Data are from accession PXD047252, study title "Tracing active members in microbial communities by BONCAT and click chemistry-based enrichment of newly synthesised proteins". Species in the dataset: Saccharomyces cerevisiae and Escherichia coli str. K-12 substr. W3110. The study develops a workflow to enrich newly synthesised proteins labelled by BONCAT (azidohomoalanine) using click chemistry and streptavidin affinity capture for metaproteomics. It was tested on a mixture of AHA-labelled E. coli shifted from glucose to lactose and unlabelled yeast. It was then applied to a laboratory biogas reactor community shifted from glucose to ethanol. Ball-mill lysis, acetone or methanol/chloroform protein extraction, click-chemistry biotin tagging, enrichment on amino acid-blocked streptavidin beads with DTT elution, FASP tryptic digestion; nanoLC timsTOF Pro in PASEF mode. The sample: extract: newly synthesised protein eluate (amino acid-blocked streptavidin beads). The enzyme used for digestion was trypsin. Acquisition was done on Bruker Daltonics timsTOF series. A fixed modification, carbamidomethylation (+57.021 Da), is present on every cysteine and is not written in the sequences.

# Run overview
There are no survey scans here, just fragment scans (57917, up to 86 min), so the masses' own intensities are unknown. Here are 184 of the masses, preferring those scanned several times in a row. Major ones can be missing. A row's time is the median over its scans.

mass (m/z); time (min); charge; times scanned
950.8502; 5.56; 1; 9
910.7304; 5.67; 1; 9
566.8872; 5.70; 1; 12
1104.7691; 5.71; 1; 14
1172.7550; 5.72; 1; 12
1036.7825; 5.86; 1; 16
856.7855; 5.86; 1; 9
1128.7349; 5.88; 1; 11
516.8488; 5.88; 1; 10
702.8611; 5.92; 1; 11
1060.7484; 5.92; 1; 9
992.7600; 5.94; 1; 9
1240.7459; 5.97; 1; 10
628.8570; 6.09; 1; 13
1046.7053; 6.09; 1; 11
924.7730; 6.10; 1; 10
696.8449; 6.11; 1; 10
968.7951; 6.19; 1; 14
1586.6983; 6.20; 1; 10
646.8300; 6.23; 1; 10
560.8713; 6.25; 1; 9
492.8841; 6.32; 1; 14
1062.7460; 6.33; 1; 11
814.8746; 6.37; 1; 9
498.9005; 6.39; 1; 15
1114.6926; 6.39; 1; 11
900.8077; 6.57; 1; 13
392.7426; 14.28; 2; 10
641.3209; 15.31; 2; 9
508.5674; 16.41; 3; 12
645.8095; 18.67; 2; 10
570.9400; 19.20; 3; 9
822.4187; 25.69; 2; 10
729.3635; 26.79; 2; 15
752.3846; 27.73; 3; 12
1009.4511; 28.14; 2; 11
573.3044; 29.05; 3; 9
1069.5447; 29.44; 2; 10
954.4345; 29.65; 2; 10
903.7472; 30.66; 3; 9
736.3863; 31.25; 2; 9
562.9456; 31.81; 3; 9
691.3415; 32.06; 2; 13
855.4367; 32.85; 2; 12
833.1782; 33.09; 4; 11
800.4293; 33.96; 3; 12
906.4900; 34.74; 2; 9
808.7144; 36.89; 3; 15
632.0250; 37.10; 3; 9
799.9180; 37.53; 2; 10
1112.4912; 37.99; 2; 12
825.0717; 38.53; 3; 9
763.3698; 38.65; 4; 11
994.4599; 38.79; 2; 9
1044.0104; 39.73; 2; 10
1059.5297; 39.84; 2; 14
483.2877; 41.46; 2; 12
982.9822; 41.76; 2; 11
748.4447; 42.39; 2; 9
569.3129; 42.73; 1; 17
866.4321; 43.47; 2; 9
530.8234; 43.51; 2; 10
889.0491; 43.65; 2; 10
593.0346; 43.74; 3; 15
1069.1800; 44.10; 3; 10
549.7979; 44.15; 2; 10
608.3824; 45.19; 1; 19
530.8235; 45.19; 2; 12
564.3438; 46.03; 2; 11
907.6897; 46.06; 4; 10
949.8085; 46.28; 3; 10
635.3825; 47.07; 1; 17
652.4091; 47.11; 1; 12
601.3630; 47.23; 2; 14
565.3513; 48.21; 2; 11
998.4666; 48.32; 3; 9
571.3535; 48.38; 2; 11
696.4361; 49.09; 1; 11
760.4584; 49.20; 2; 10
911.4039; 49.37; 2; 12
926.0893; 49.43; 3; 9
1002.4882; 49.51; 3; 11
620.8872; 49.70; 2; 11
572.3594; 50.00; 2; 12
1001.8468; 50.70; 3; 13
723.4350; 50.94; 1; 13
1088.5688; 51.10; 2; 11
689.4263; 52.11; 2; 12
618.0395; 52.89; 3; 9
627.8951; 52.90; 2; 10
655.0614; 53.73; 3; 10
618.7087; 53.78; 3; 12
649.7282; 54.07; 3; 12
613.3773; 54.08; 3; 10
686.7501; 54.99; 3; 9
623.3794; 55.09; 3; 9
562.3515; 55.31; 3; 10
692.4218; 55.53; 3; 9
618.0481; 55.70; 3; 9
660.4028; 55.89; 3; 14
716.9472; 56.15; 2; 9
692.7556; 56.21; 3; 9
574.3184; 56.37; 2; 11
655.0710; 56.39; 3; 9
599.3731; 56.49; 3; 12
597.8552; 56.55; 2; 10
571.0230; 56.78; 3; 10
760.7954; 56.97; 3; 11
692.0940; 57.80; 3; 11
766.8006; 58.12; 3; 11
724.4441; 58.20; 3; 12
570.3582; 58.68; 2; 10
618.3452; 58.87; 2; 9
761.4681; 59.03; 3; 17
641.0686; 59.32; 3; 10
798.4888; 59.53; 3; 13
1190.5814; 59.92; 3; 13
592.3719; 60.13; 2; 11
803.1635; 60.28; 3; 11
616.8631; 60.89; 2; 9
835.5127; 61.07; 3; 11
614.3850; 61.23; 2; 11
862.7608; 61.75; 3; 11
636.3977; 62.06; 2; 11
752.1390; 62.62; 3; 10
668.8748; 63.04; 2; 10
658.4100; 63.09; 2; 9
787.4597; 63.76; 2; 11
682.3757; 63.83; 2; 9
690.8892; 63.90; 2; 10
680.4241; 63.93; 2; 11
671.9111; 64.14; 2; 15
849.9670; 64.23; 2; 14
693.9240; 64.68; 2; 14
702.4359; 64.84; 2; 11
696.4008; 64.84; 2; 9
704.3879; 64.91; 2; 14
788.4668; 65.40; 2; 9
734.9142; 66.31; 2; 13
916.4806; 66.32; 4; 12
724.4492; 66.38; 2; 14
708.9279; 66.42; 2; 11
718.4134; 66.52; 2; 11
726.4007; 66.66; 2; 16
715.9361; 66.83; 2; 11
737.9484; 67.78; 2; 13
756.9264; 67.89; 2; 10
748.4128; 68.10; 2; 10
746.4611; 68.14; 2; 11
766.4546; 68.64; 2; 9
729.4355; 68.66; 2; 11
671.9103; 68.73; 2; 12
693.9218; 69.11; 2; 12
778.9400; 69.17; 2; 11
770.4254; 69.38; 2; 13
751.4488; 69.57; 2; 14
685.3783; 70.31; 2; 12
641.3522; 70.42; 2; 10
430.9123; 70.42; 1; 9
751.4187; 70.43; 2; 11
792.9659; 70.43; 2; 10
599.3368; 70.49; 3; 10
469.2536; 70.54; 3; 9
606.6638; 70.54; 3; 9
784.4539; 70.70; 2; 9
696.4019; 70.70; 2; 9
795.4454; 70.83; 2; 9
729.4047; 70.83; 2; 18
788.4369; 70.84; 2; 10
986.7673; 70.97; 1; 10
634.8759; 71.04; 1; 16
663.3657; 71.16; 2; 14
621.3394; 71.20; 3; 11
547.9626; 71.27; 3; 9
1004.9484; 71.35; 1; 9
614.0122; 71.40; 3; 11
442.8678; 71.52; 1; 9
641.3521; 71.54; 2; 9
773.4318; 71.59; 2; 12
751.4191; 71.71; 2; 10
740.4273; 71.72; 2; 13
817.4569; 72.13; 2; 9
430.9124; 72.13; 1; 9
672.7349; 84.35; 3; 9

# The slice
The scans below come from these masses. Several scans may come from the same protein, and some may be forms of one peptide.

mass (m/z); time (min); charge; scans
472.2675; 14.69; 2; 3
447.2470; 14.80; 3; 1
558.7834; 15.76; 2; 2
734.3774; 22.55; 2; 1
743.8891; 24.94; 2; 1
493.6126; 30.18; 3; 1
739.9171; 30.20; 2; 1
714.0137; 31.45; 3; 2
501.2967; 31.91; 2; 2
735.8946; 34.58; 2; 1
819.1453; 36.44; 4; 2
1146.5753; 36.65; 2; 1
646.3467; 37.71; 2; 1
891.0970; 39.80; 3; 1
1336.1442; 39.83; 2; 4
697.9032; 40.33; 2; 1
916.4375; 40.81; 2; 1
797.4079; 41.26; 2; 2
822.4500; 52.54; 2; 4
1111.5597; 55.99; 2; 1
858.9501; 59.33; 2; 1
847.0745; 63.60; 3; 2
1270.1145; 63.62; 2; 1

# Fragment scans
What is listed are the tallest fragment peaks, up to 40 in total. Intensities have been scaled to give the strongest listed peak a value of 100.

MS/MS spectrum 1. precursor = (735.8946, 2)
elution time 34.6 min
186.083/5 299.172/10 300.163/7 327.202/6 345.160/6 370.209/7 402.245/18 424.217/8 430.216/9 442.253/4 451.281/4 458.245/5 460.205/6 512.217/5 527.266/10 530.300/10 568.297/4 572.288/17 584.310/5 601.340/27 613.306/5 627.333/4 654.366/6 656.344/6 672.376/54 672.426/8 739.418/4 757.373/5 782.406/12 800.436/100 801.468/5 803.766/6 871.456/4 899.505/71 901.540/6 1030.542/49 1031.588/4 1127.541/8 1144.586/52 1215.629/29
Marked peaks: y(3) +NLR (402.245), y(4) +Q (530.300), y(5) +A (601.340), y(6) +A (672.376), y(7) +Q (800.436), y(8) +V (899.505), y(9) +M (1030.542), y(10) +N (1144.586), y(11) +A (1215.629), b(4) (327.202), b(6) +NM (572.288), y(5)-NH3 (584.310), y(12)-NH3++ (656.344), b(5)-NH3 (424.217), int LAN (299.172), int NMV (345.160), int ALAN (370.209)
Shortlist:
1. AALANMVQAAQNLR - 0.99
Protein: 5-methyltetrahydropteroyltriglutamate--homocysteine methyltransferase (metE, P25665)

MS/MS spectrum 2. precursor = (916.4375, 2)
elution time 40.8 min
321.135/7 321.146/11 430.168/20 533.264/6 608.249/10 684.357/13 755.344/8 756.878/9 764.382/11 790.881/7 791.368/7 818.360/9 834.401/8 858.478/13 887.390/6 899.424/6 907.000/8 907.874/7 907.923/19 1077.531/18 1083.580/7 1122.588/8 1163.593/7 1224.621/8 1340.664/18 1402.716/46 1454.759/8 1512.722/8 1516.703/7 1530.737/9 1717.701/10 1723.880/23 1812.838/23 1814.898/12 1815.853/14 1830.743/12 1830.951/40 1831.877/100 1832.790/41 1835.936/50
Marked peaks: y(3) +SSQ (321.135), y(6) +DTA (608.249), y(10) (1077.531), y(13) +PEV (1402.716), y(14) +Q (1530.737), b(3) +DWQ (430.168), b(6) +PEV (755.344), b(10) (1224.621), y(8)-H2O (818.360), y(14)-H2O (1512.722), y(14)-H2O++ (756.878), b(14)-H2O++ (790.881), b(14)-NH3++ (791.368), b(15)-H2O++ (834.401), precursor-NH3++ (907.923)
Shortlist:
1. DWQPEVKLDLDTASSQ - 0.65
Protein: Protein-export protein SecB (secB, P0AG88), if the peptide is right

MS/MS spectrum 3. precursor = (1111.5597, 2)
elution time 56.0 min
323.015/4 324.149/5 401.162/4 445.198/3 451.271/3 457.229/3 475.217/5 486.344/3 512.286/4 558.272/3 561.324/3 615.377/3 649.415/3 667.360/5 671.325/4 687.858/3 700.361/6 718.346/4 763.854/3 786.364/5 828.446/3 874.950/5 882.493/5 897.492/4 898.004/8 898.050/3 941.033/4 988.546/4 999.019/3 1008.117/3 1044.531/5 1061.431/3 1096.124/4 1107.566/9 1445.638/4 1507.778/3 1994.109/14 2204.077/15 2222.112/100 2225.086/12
Marked peaks: y(4) (486.344), y(5) +E (615.377), y(9) (1107.566), b(4) (457.229), b(5) +T (558.272), b(10) (1044.531), y(16)-NH3++ (874.950), precursor (2222.112)
Shortlist:
1. LDLDTASSQLADDVYEVVLR - 0.90
Protein: Protein-export protein SecB (secB, P0AG88)

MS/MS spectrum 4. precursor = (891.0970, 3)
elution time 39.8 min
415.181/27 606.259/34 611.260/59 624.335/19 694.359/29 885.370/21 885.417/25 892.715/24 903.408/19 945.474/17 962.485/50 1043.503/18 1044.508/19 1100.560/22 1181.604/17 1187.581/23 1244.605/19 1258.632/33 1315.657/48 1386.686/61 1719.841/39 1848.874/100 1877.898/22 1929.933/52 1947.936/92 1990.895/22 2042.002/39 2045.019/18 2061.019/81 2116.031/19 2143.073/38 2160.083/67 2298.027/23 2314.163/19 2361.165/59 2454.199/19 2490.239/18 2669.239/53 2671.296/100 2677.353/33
Marked peaks: y(5) (611.260), b(9) (962.485), b(11) +PQ (1187.581), b(12) +A (1258.632), b(13) +G (1315.657), b(14) +A (1386.686), b(17) +FGE (1719.841), b(18) +E (1848.874), b(19) +V (1947.936), b(20) +I (2061.019), b(21) +V (2160.083), b(23) +NS (2361.165), b(24) +E (2490.239), b(6)-H2O (606.259), b(9)-NH3 (945.474), b(19)-H2O (1929.933), b(21)-NH3 (2143.073), precursor-NH3+++ (885.417), int GEEV (415.181)
Shortlist:
1. ASNSTYKPLPQAGAFGEEVIVNSEY - 0.90
Protein: Class B acid phosphatase (aphA, P0AE22)

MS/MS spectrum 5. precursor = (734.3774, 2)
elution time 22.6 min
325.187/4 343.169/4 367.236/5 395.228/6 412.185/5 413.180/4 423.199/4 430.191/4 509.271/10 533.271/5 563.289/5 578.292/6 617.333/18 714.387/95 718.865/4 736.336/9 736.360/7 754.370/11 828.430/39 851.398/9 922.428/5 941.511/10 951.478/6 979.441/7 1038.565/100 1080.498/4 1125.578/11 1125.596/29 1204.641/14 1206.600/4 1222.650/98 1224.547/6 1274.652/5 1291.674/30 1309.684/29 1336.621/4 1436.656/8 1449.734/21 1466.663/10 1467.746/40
Marked peaks: y(6) (617.333), y(7) +P (714.387), y(8) +N (828.430), y(9) +L (941.511), y(10) +P (1038.565), y(11) +S (1125.596), y(12) +P (1222.650), y(13) +S (1309.684), b(5) (430.191), b(8) +PLN (754.370), y(12)-H2O (1204.641), y(13)-H2O (1291.674), b(5)-H2O (412.185), b(8)-H2O (736.360), precursor (1467.746), int PLN (325.187), int PSPL (395.228), int PSPLN (509.271)
Shortlist:
1. ASSPSPLNPGTNVAR - 0.99
Protein: Class B acid phosphatase (aphA, P0AE22)

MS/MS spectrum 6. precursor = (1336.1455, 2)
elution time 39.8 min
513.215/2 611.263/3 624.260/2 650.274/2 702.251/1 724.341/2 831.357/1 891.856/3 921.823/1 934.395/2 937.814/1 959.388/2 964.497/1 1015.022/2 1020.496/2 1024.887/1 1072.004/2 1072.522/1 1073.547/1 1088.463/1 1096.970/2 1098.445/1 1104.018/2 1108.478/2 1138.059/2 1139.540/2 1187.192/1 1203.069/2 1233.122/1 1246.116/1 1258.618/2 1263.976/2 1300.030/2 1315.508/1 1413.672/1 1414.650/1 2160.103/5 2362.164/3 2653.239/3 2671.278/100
Same neutral mass as scan 4, at another charge and at about the same time. Recurring here: scan 4's b(12), b(21) and y(5).
Marked peaks: y(5) (611.263), y(6) +I (724.341), y(13) (1413.672), b(6) (624.260), b(12) (1258.618), b(21) (2160.103), precursor (2671.278)
Shortlist:
1. ASNSTYKPLPQAGAFGEEVIVNSEY - 0.60
Protein: Class B acid phosphatase (aphA, P0AE22), if the peptide is right

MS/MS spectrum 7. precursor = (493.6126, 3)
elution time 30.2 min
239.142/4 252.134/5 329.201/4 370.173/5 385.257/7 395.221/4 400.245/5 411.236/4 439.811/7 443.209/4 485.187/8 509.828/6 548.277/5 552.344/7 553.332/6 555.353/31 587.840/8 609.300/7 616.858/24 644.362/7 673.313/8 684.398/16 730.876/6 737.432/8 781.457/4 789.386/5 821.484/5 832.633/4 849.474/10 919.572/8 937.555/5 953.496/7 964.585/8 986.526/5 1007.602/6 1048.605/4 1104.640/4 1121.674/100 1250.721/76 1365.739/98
Marked peaks: y(3) +PLR (385.257), y(5) +GL (555.353), y(6) +E (684.398), y(10) (1121.674), y(11) +E (1250.721), y(12) +D (1365.739), y(9)-NH3 (1007.602), y(10)-NH3 (1104.640), y(10)-H2O++ (552.344), y(11)-H2O++ (616.858), b(12)-NH3++ (644.362)
Shortlist:
1. IDEPALREGLPLR - 0.98
Protein: 5-methyltetrahydropteroyltriglutamate--homocysteine methyltransferase (metE, P25665)

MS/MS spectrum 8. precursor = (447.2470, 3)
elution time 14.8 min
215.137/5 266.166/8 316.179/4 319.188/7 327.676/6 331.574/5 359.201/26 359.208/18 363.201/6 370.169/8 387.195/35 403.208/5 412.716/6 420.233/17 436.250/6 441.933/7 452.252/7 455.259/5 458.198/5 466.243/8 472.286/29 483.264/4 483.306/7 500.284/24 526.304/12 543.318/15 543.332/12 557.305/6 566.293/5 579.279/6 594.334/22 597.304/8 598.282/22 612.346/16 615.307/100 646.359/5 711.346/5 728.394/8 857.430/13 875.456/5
Marked peaks: y(4) (483.306), y(5) +E (612.346), b(3) +RTE (387.195), b(4) +L (500.284), b(5) +D (615.307), b(6) +I (728.394), b(7) +E (857.430), y(5)-H2O (594.334), b(3)-NH3 (370.169), b(4)-NH3 (483.264), b(5)-H2O (597.304), b(5)-NH3 (598.282), a(3) (359.201), a(4) (472.286), int EKAH (466.243)
Shortlist:
1. RTELDIEKAHK - 0.99
Protein: Protein GrpE (grpE, P09372)

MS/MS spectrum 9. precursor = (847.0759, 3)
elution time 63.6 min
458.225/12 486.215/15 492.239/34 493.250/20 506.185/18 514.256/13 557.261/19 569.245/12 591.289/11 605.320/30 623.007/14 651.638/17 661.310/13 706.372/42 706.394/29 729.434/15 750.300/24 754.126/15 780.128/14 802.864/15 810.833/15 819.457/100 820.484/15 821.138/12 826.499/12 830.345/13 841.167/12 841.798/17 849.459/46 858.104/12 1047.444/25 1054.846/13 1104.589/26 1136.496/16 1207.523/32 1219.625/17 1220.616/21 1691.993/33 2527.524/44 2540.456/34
Marked peaks: y(4) (492.239), y(5) +I (605.320), y(6) +T (706.372), y(7) +I (819.457), y(10) +ADV (1104.589), y(11) +D (1219.625), b(4) (506.185), b(6) +IM (750.300), b(10) (1136.496), b(11) +A (1207.523), b(9)-H2O (1047.444)
Shortlist:
1. EFNDIMDSIAALDADVITIETSR - 0.90
Protein: 5-methyltetrahydropteroyltriglutamate--homocysteine methyltransferase (metE, P25665)

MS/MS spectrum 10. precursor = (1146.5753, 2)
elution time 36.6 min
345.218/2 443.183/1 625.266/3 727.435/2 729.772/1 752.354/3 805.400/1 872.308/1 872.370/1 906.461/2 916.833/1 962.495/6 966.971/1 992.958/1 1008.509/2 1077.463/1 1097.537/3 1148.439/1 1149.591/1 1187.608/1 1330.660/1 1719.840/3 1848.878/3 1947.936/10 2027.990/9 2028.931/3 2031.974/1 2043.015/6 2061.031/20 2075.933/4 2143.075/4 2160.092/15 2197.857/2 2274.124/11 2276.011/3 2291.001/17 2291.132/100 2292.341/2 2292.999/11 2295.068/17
Relative to scan 4, this peptide measures about 379.13 Da lighter. Recurring here: scan 4's b(9), b(17), b(18), b(19), b(20) and b(21).
Marked peaks: y(3) +IVN (345.218), y(8) (906.461), y(13) (1330.660), b(7) (752.354), b(9) +PL (962.495), b(11) +PQ (1187.608), b(17) (1719.840), b(18) +E (1848.878), b(19) +V (1947.936), b(20) +I (2061.031), b(21) +V (2160.092), b(5)-H2O (443.183), b(20)-H2O (2043.015), b(21)-NH3 (2143.075)
Shortlist:
1. ASNSTYKPLPQAGAFGEEVIVN - 0.90
Protein: Class B acid phosphatase (aphA, P0AE22)

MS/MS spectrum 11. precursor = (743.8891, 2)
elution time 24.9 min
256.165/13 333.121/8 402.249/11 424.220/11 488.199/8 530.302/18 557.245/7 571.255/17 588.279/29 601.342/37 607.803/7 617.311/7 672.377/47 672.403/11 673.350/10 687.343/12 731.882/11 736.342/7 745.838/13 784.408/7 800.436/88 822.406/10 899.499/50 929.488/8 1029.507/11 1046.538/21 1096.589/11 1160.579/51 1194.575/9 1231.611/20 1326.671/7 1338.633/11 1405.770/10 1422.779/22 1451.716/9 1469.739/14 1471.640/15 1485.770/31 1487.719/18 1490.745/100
Relative to scan 1, the neutral mass is about 15.99 Da heavier. The peaks in common include scan 1's y(3), y(4), y(5), y(6), y(7) and y(8). Moved by the same mass: that scan's b(6) to 588.279, y(9) to 1046.538, y(10) to 1160.579, y(11) to 1231.611.
Marked peaks: y(3) +NLR (402.249), y(4) +Q (530.302), y(5) +A (601.342), y(6) +A (672.377), y(7) +Q (800.436), y(8) +V (899.499), y(9) +M[Oxidation] (1046.538), y(10) +N (1160.579), y(11) +A (1231.611), b(3) +AAL (256.165), b(6) +ANM[Oxidation] (588.279), b(7) +V (687.343), y(9)-NH3 (1029.507), y(10)-CH4SO (1096.589), y(11)-NH3++ (607.803), b(5)-NH3 (424.220), b(6)-NH3 (571.255), int ANM[Oxidation] (333.121)
Shortlist:
1. AALANM[Oxidation]VQAAQNLR - 0.99
Protein: 5-methyltetrahydropteroyltriglutamate--homocysteine methyltransferase (metE, P25665)

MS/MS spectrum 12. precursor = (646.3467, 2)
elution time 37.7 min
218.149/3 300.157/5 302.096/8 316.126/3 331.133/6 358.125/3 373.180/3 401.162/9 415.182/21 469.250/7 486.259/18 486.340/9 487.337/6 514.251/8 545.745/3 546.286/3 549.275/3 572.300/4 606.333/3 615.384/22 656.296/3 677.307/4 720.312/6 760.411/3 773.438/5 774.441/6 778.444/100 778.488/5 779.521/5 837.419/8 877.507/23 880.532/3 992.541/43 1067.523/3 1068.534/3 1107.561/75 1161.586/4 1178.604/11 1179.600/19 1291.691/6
Against scan 3, the neutral mass is about 930.43 Da lighter. Recurring here: scan 3's y(4), y(5) and y(9).
Marked peaks: y(4) (486.340), y(5) +E (615.384), y(6) +Y (778.444), y(7) +V (877.507), y(8) +D (992.541), y(9) +D (1107.561), y(10) +A (1178.604), b(3) +LAD (300.157), b(4) +D (415.182), b(5) +V (514.251), b(6) +Y (677.307), y(10)-NH3 (1161.586), a(5) (486.259), precursor (1291.691), int ADD (302.096)
Shortlist:
1. LADDVYEVVLR - 0.99
Protein: Protein-export protein SecB (secB, P0AG88)

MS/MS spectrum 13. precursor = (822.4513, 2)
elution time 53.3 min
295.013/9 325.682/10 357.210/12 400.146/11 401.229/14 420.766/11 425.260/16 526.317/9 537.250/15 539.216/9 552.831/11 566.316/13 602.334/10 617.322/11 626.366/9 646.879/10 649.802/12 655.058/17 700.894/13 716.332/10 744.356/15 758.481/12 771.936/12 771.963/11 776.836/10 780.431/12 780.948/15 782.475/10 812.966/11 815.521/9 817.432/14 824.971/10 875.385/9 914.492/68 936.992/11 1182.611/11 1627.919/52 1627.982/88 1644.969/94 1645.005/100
Marked peaks: y(7) (817.432), y(8) +P (914.492), b(5) (617.322)
Shortlist:
1. FINELLPVIDSLDR - 0.60
Protein: Protein GrpE (grpE, P09372), if the peptide is right

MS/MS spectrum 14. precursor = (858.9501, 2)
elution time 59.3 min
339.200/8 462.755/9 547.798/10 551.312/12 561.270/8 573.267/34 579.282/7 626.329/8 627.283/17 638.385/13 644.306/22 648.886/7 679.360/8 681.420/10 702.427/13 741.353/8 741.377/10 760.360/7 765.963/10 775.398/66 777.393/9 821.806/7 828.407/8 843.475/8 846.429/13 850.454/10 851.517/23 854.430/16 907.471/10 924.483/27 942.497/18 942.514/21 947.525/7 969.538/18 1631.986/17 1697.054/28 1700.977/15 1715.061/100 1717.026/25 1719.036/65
Marked peaks: y(5) (579.282), y(7) +PV (775.398), y(8) +A (846.429), b(9) (942.497), y(5)-H2O (561.270), b(6)-H2O (626.329), b(7)-NH3 (741.353), b(8)-NH3 (854.430), b(9)-H2O (924.483), precursor-NH3++ (850.454), int PVNFD (573.267), int PVNFDA (644.306)
Shortlist:
1. GTFPQLNLAPVNFDAL - 0.60
Protein: Protein-export protein SecB (secB, P0AG88), if the peptide is right

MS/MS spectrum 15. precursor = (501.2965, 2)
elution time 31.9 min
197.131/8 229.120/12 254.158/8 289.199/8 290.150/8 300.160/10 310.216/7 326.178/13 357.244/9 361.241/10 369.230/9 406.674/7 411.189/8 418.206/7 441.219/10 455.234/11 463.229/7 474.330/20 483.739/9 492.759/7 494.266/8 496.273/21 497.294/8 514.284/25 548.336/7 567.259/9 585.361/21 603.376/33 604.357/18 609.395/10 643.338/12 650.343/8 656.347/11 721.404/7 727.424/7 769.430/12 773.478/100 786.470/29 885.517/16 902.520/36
Marked peaks: y(3) +TLK (361.241), y(4) +L (474.330), y(5) +E (603.376), y(7) +GI (773.478), y(8) +E (902.520), b(2) +VE (229.120), y(5)-H2O (585.361)
Shortlist:
1. VEGIELTLK - 0.99
Protein: Protein GrpE (grpE, P09372)

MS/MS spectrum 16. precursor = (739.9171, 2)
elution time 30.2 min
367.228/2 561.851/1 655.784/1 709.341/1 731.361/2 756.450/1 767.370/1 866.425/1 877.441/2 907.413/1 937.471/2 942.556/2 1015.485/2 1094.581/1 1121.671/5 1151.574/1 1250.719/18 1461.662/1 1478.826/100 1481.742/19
Marked peaks: y(10) (1121.671), y(11) +E (1250.719), b(10) (1094.581), precursor (1478.826)
Shortlist:
1. IDEPALREGLPLR - 0.80
Protein: 5-methyltetrahydropteroyltriglutamate--homocysteine methyltransferase (metE, P25665), if the peptide is right

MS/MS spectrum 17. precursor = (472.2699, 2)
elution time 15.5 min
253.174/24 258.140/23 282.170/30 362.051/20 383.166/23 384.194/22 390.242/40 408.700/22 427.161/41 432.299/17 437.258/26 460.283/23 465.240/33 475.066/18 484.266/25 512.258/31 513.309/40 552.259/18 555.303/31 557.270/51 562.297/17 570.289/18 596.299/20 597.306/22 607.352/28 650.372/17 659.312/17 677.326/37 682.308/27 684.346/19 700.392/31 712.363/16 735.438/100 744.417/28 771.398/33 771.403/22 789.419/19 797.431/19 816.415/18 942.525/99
Marked peaks: y(4) (460.283), y(5) +F (607.352), y(6) +K (735.438), b(4) (484.266), b(5) +A (555.303), b(7) +LE (797.431), y(2)-H2O (258.140), b(6)-H2O (650.372)
Shortlist:
1. AHKFALEK - 0.99
Protein: Protein GrpE (grpE, P09372)

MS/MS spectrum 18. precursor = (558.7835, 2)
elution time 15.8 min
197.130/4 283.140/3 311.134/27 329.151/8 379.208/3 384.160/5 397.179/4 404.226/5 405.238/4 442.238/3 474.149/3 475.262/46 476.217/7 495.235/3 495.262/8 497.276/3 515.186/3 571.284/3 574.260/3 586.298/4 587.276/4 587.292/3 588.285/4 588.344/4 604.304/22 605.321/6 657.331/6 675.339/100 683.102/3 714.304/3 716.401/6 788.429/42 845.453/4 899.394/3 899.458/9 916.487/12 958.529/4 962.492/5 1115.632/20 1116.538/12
Marked peaks: y(3) +QTR (404.226), y(4) +A (475.262), y(5) +E (604.304), y(6) +A (675.339), y(7) +L (788.429), y(8) +Q (916.487), b(3) +EAQ (329.151), b(4) +L (442.238), y(5)-H2O (586.298), y(5)-NH3 (587.276), y(6)-H2O (657.331), y(8)-NH3 (899.458), b(3)-H2O (311.134), b(5)-H2O (495.262)
Shortlist:
1. EAQLAEAQTR - 0.99
Protein: Protein GrpE (grpE, P09372)

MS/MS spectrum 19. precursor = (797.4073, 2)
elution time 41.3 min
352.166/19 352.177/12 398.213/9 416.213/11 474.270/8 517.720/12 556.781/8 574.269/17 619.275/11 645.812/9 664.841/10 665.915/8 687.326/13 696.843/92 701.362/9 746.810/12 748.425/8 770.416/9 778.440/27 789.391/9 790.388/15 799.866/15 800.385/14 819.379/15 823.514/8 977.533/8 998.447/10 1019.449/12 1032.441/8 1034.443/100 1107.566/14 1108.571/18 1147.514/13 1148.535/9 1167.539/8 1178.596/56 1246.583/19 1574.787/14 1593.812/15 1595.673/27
Compared with scan 12, the neutral mass is about 302.12 Da heavier. The peaks in common include scan 12's y(6), y(9) and y(10).
Marked peaks: y(6) (778.440), y(9) +DDV (1107.566), y(10) +A (1178.596), b(4) (416.213), y(12)-H2O++ (701.362), precursor (1593.812), y(9) 13C (1108.571)
Shortlist:
1. SSQLADDVYEVVLR - 0.60
Protein: Protein-export protein SecB (secB, P0AG88), if the peptide is right

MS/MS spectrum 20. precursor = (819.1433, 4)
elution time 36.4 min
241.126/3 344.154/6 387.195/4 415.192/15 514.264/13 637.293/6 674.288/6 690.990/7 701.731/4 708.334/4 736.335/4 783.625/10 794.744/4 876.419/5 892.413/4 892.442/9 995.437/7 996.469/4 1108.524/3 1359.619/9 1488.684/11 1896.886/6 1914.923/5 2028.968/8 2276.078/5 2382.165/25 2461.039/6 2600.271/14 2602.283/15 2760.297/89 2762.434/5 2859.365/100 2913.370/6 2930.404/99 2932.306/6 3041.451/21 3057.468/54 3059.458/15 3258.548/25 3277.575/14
Marked peaks: y(5) (637.293), y(6) +A (708.334), y(9) +TGE (995.437), y(10) +L (1108.524), y(12) +NH (1359.619), y(21) (2382.165), y(23) +FA (2600.271), y(24) +C (2760.297), y(25) +V (2859.365), y(26) +A (2930.404), b(4) (344.154), b(5) +A (415.192), b(6) +V (514.264), b(7) +C (674.288), b(14) (1488.684), b(18) (1914.923), b(19) +N (2028.968), y(3)-H2O (387.195), y(17)-NH3 (1896.886), y(26)-NH3 (2913.370), y(27)-NH3 (3041.451), b(14)-NH3++ (736.335)
Shortlist:
1. SGAQAVCFAPDKQQVDVINHLTGEAMTETR - 0.90
Protein: Glyoxalase ElbB (elbB, P0ABU5)

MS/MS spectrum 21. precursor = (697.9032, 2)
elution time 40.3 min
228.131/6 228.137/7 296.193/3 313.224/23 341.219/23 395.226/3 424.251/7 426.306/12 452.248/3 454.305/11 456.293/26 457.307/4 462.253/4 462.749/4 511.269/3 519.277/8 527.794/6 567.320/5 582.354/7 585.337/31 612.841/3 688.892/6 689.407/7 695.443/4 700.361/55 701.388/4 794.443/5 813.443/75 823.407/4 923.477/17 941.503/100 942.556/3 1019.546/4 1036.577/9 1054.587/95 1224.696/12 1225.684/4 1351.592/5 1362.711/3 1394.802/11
Marked peaks: y(4) (456.293), y(5) +E (585.337), y(6) +D (700.361), y(7) +I (813.443), y(8) +Q (941.503), y(9) +I (1054.587), y(9)++ (527.794), y(11) +GI (1224.696), y(11)++ (612.841), b(3) +GIG (228.137), b(4) +I (341.219), b(5) +I (454.305), b(6) +Q (582.354), b(7) +I (695.443), b(10) +DEP (1036.577), y(5)-H2O (567.320), y(8)-H2O (923.477), y(8)-H2O++ (462.253), y(8)-NH3++ (462.749), y(9)-NH3++ (519.277), b(10)-NH3 (1019.546), a(4) (313.224), a(5) (426.306), precursor-H2O++ (688.892), precursor (1394.802)
Shortlist:
1. GIGIIQIDEPALR - 0.99
Protein: 5-methyltetrahydropteroyltriglutamate--homocysteine methyltransferase (metE, P25665)

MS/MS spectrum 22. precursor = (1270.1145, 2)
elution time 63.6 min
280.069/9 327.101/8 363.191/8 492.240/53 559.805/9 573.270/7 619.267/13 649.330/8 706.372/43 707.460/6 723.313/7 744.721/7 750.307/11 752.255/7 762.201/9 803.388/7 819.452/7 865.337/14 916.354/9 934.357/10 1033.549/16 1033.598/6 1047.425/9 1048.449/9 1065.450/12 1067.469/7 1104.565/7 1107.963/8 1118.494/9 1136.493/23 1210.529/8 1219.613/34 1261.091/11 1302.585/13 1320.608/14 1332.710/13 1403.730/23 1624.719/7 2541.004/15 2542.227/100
The same neutral mass as scan 9, at another charge and at about the same time. The peaks in common include that scan's b(6), b(10), y(4), y(6), y(7) and y(11).
Marked peaks: y(4) (492.240), y(6) +TI (706.372), y(7) +I (819.452), y(9) +DV (1033.549), y(11) +DA (1219.613), y(12) +L (1332.710), y(13) +A (1403.730), b(5) (619.267), b(6) +M (750.307), b(7) +D (865.337), b(9) +SI (1065.450), b(10) +A (1136.493), b(12) +AL (1320.608), b(8)-H2O (934.357), b(12)-H2O (1302.585), precursor-H2O++ (1261.091)
Shortlist:
1. EFNDIMDSIAALDADVITIETSR - 0.99
Protein: 5-methyltetrahydropteroyltriglutamate--homocysteine methyltransferase (metE, P25665)

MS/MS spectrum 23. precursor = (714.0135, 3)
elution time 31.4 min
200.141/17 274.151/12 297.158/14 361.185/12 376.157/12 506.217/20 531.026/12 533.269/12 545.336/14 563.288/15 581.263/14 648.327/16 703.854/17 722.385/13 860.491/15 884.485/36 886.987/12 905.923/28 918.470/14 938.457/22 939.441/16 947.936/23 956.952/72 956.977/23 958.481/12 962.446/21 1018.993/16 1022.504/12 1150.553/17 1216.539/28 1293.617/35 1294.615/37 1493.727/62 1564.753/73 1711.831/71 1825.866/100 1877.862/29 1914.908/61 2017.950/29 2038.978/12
Marked peaks: y(4) (545.336), y(7) +TVD (860.491), y(11) (1293.617), y(12)++ +L (703.854), y(13) +S (1493.727), y(14) +A (1564.753), y(15) +F (1711.831), y(16) +N (1825.866), y(17)++ +S (956.952), y(17)-H2O++ (947.936), b(3)-H2O (297.158), a(2) (200.141), y(11) 13C (1294.615)
Shortlist:
1. NLSNFASLGSECTVDRELK - 0.99
Protein: Glyoxalase ElbB (elbB, P0ABU5)

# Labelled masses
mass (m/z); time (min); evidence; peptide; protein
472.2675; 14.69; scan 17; AHKFALEK; grpE
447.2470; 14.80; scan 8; RTELDIEKAHK; grpE
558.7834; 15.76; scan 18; EAQLAEAQTR; grpE
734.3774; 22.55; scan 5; ASSPSPLNPGTNVAR; aphA
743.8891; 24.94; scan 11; AALANM[Oxidation]VQAAQNLR; metE
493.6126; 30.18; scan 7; IDEPALREGLPLR; metE
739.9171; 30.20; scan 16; IDEPALREGLPLR (uncertain); metE, if the peptide is right
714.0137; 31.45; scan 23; NLSNFASLGSECTVDRELK; elbB
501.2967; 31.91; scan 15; VEGIELTLK; grpE
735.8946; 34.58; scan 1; AALANMVQAAQNLR; metE
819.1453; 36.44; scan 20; SGAQAVCFAPDKQQVDVINHLTGEAMTETR; elbB
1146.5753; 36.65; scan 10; ASNSTYKPLPQAGAFGEEVIVN; aphA
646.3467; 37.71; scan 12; LADDVYEVVLR; secB
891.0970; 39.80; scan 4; ASNSTYKPLPQAGAFGEEVIVNSEY; aphA
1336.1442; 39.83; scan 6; ASNSTYKPLPQAGAFGEEVIVNSEY (uncertain); aphA, if the peptide is right
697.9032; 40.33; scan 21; GIGIIQIDEPALR; metE
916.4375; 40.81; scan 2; DWQPEVKLDLDTASSQ (uncertain); secB, if the peptide is right
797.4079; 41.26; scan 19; SSQLADDVYEVVLR (uncertain); secB, if the peptide is right
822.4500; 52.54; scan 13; FINELLPVIDSLDR (uncertain); grpE, if the peptide is right
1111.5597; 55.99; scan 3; LDLDTASSQLADDVYEVVLR; secB
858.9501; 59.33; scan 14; GTFPQLNLAPVNFDAL (uncertain); secB, if the peptide is right
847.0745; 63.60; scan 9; EFNDIMDSIAALDADVITIETSR; metE
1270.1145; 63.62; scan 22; EFNDIMDSIAALDADVITIETSR; metE

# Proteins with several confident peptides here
- Scans 1, 7, 9, 11, 21 and 22: 4 peptides of 5-methyltetrahydropteroyltriglutamate--homocysteine methyltransferase (metE, P25665). These scans cover residues 592-610, 646-668 and 738-751 of its 753 residues. Scan 16 may belong here too.
- Scans 3 and 12: 2 peptides of Protein-export protein SecB (secB, P0AG88). These scans cover residues 42-61 of its 155 residues. Scans 2, 14 and 19 may belong here too.
- Scans 4, 5 and 10: 3 peptides of Class B acid phosphatase (aphA, P0AE22). These scans cover residues 25-39 and 213-237 of its 237 residues. Scan 6 may belong here too.
- Scans 8, 15, 17 and 18: 4 peptides of Protein GrpE (grpE, P09372). These scans cover residues 48-57, 75-90 and 120-128 of its 197 residues. Scan 13 may belong here too.
- Scans 20 and 23: 2 peptides of Glyoxalase ElbB (elbB, P0ABU5). These scans cover residues 32-61 and 100-118 of its 217 residues.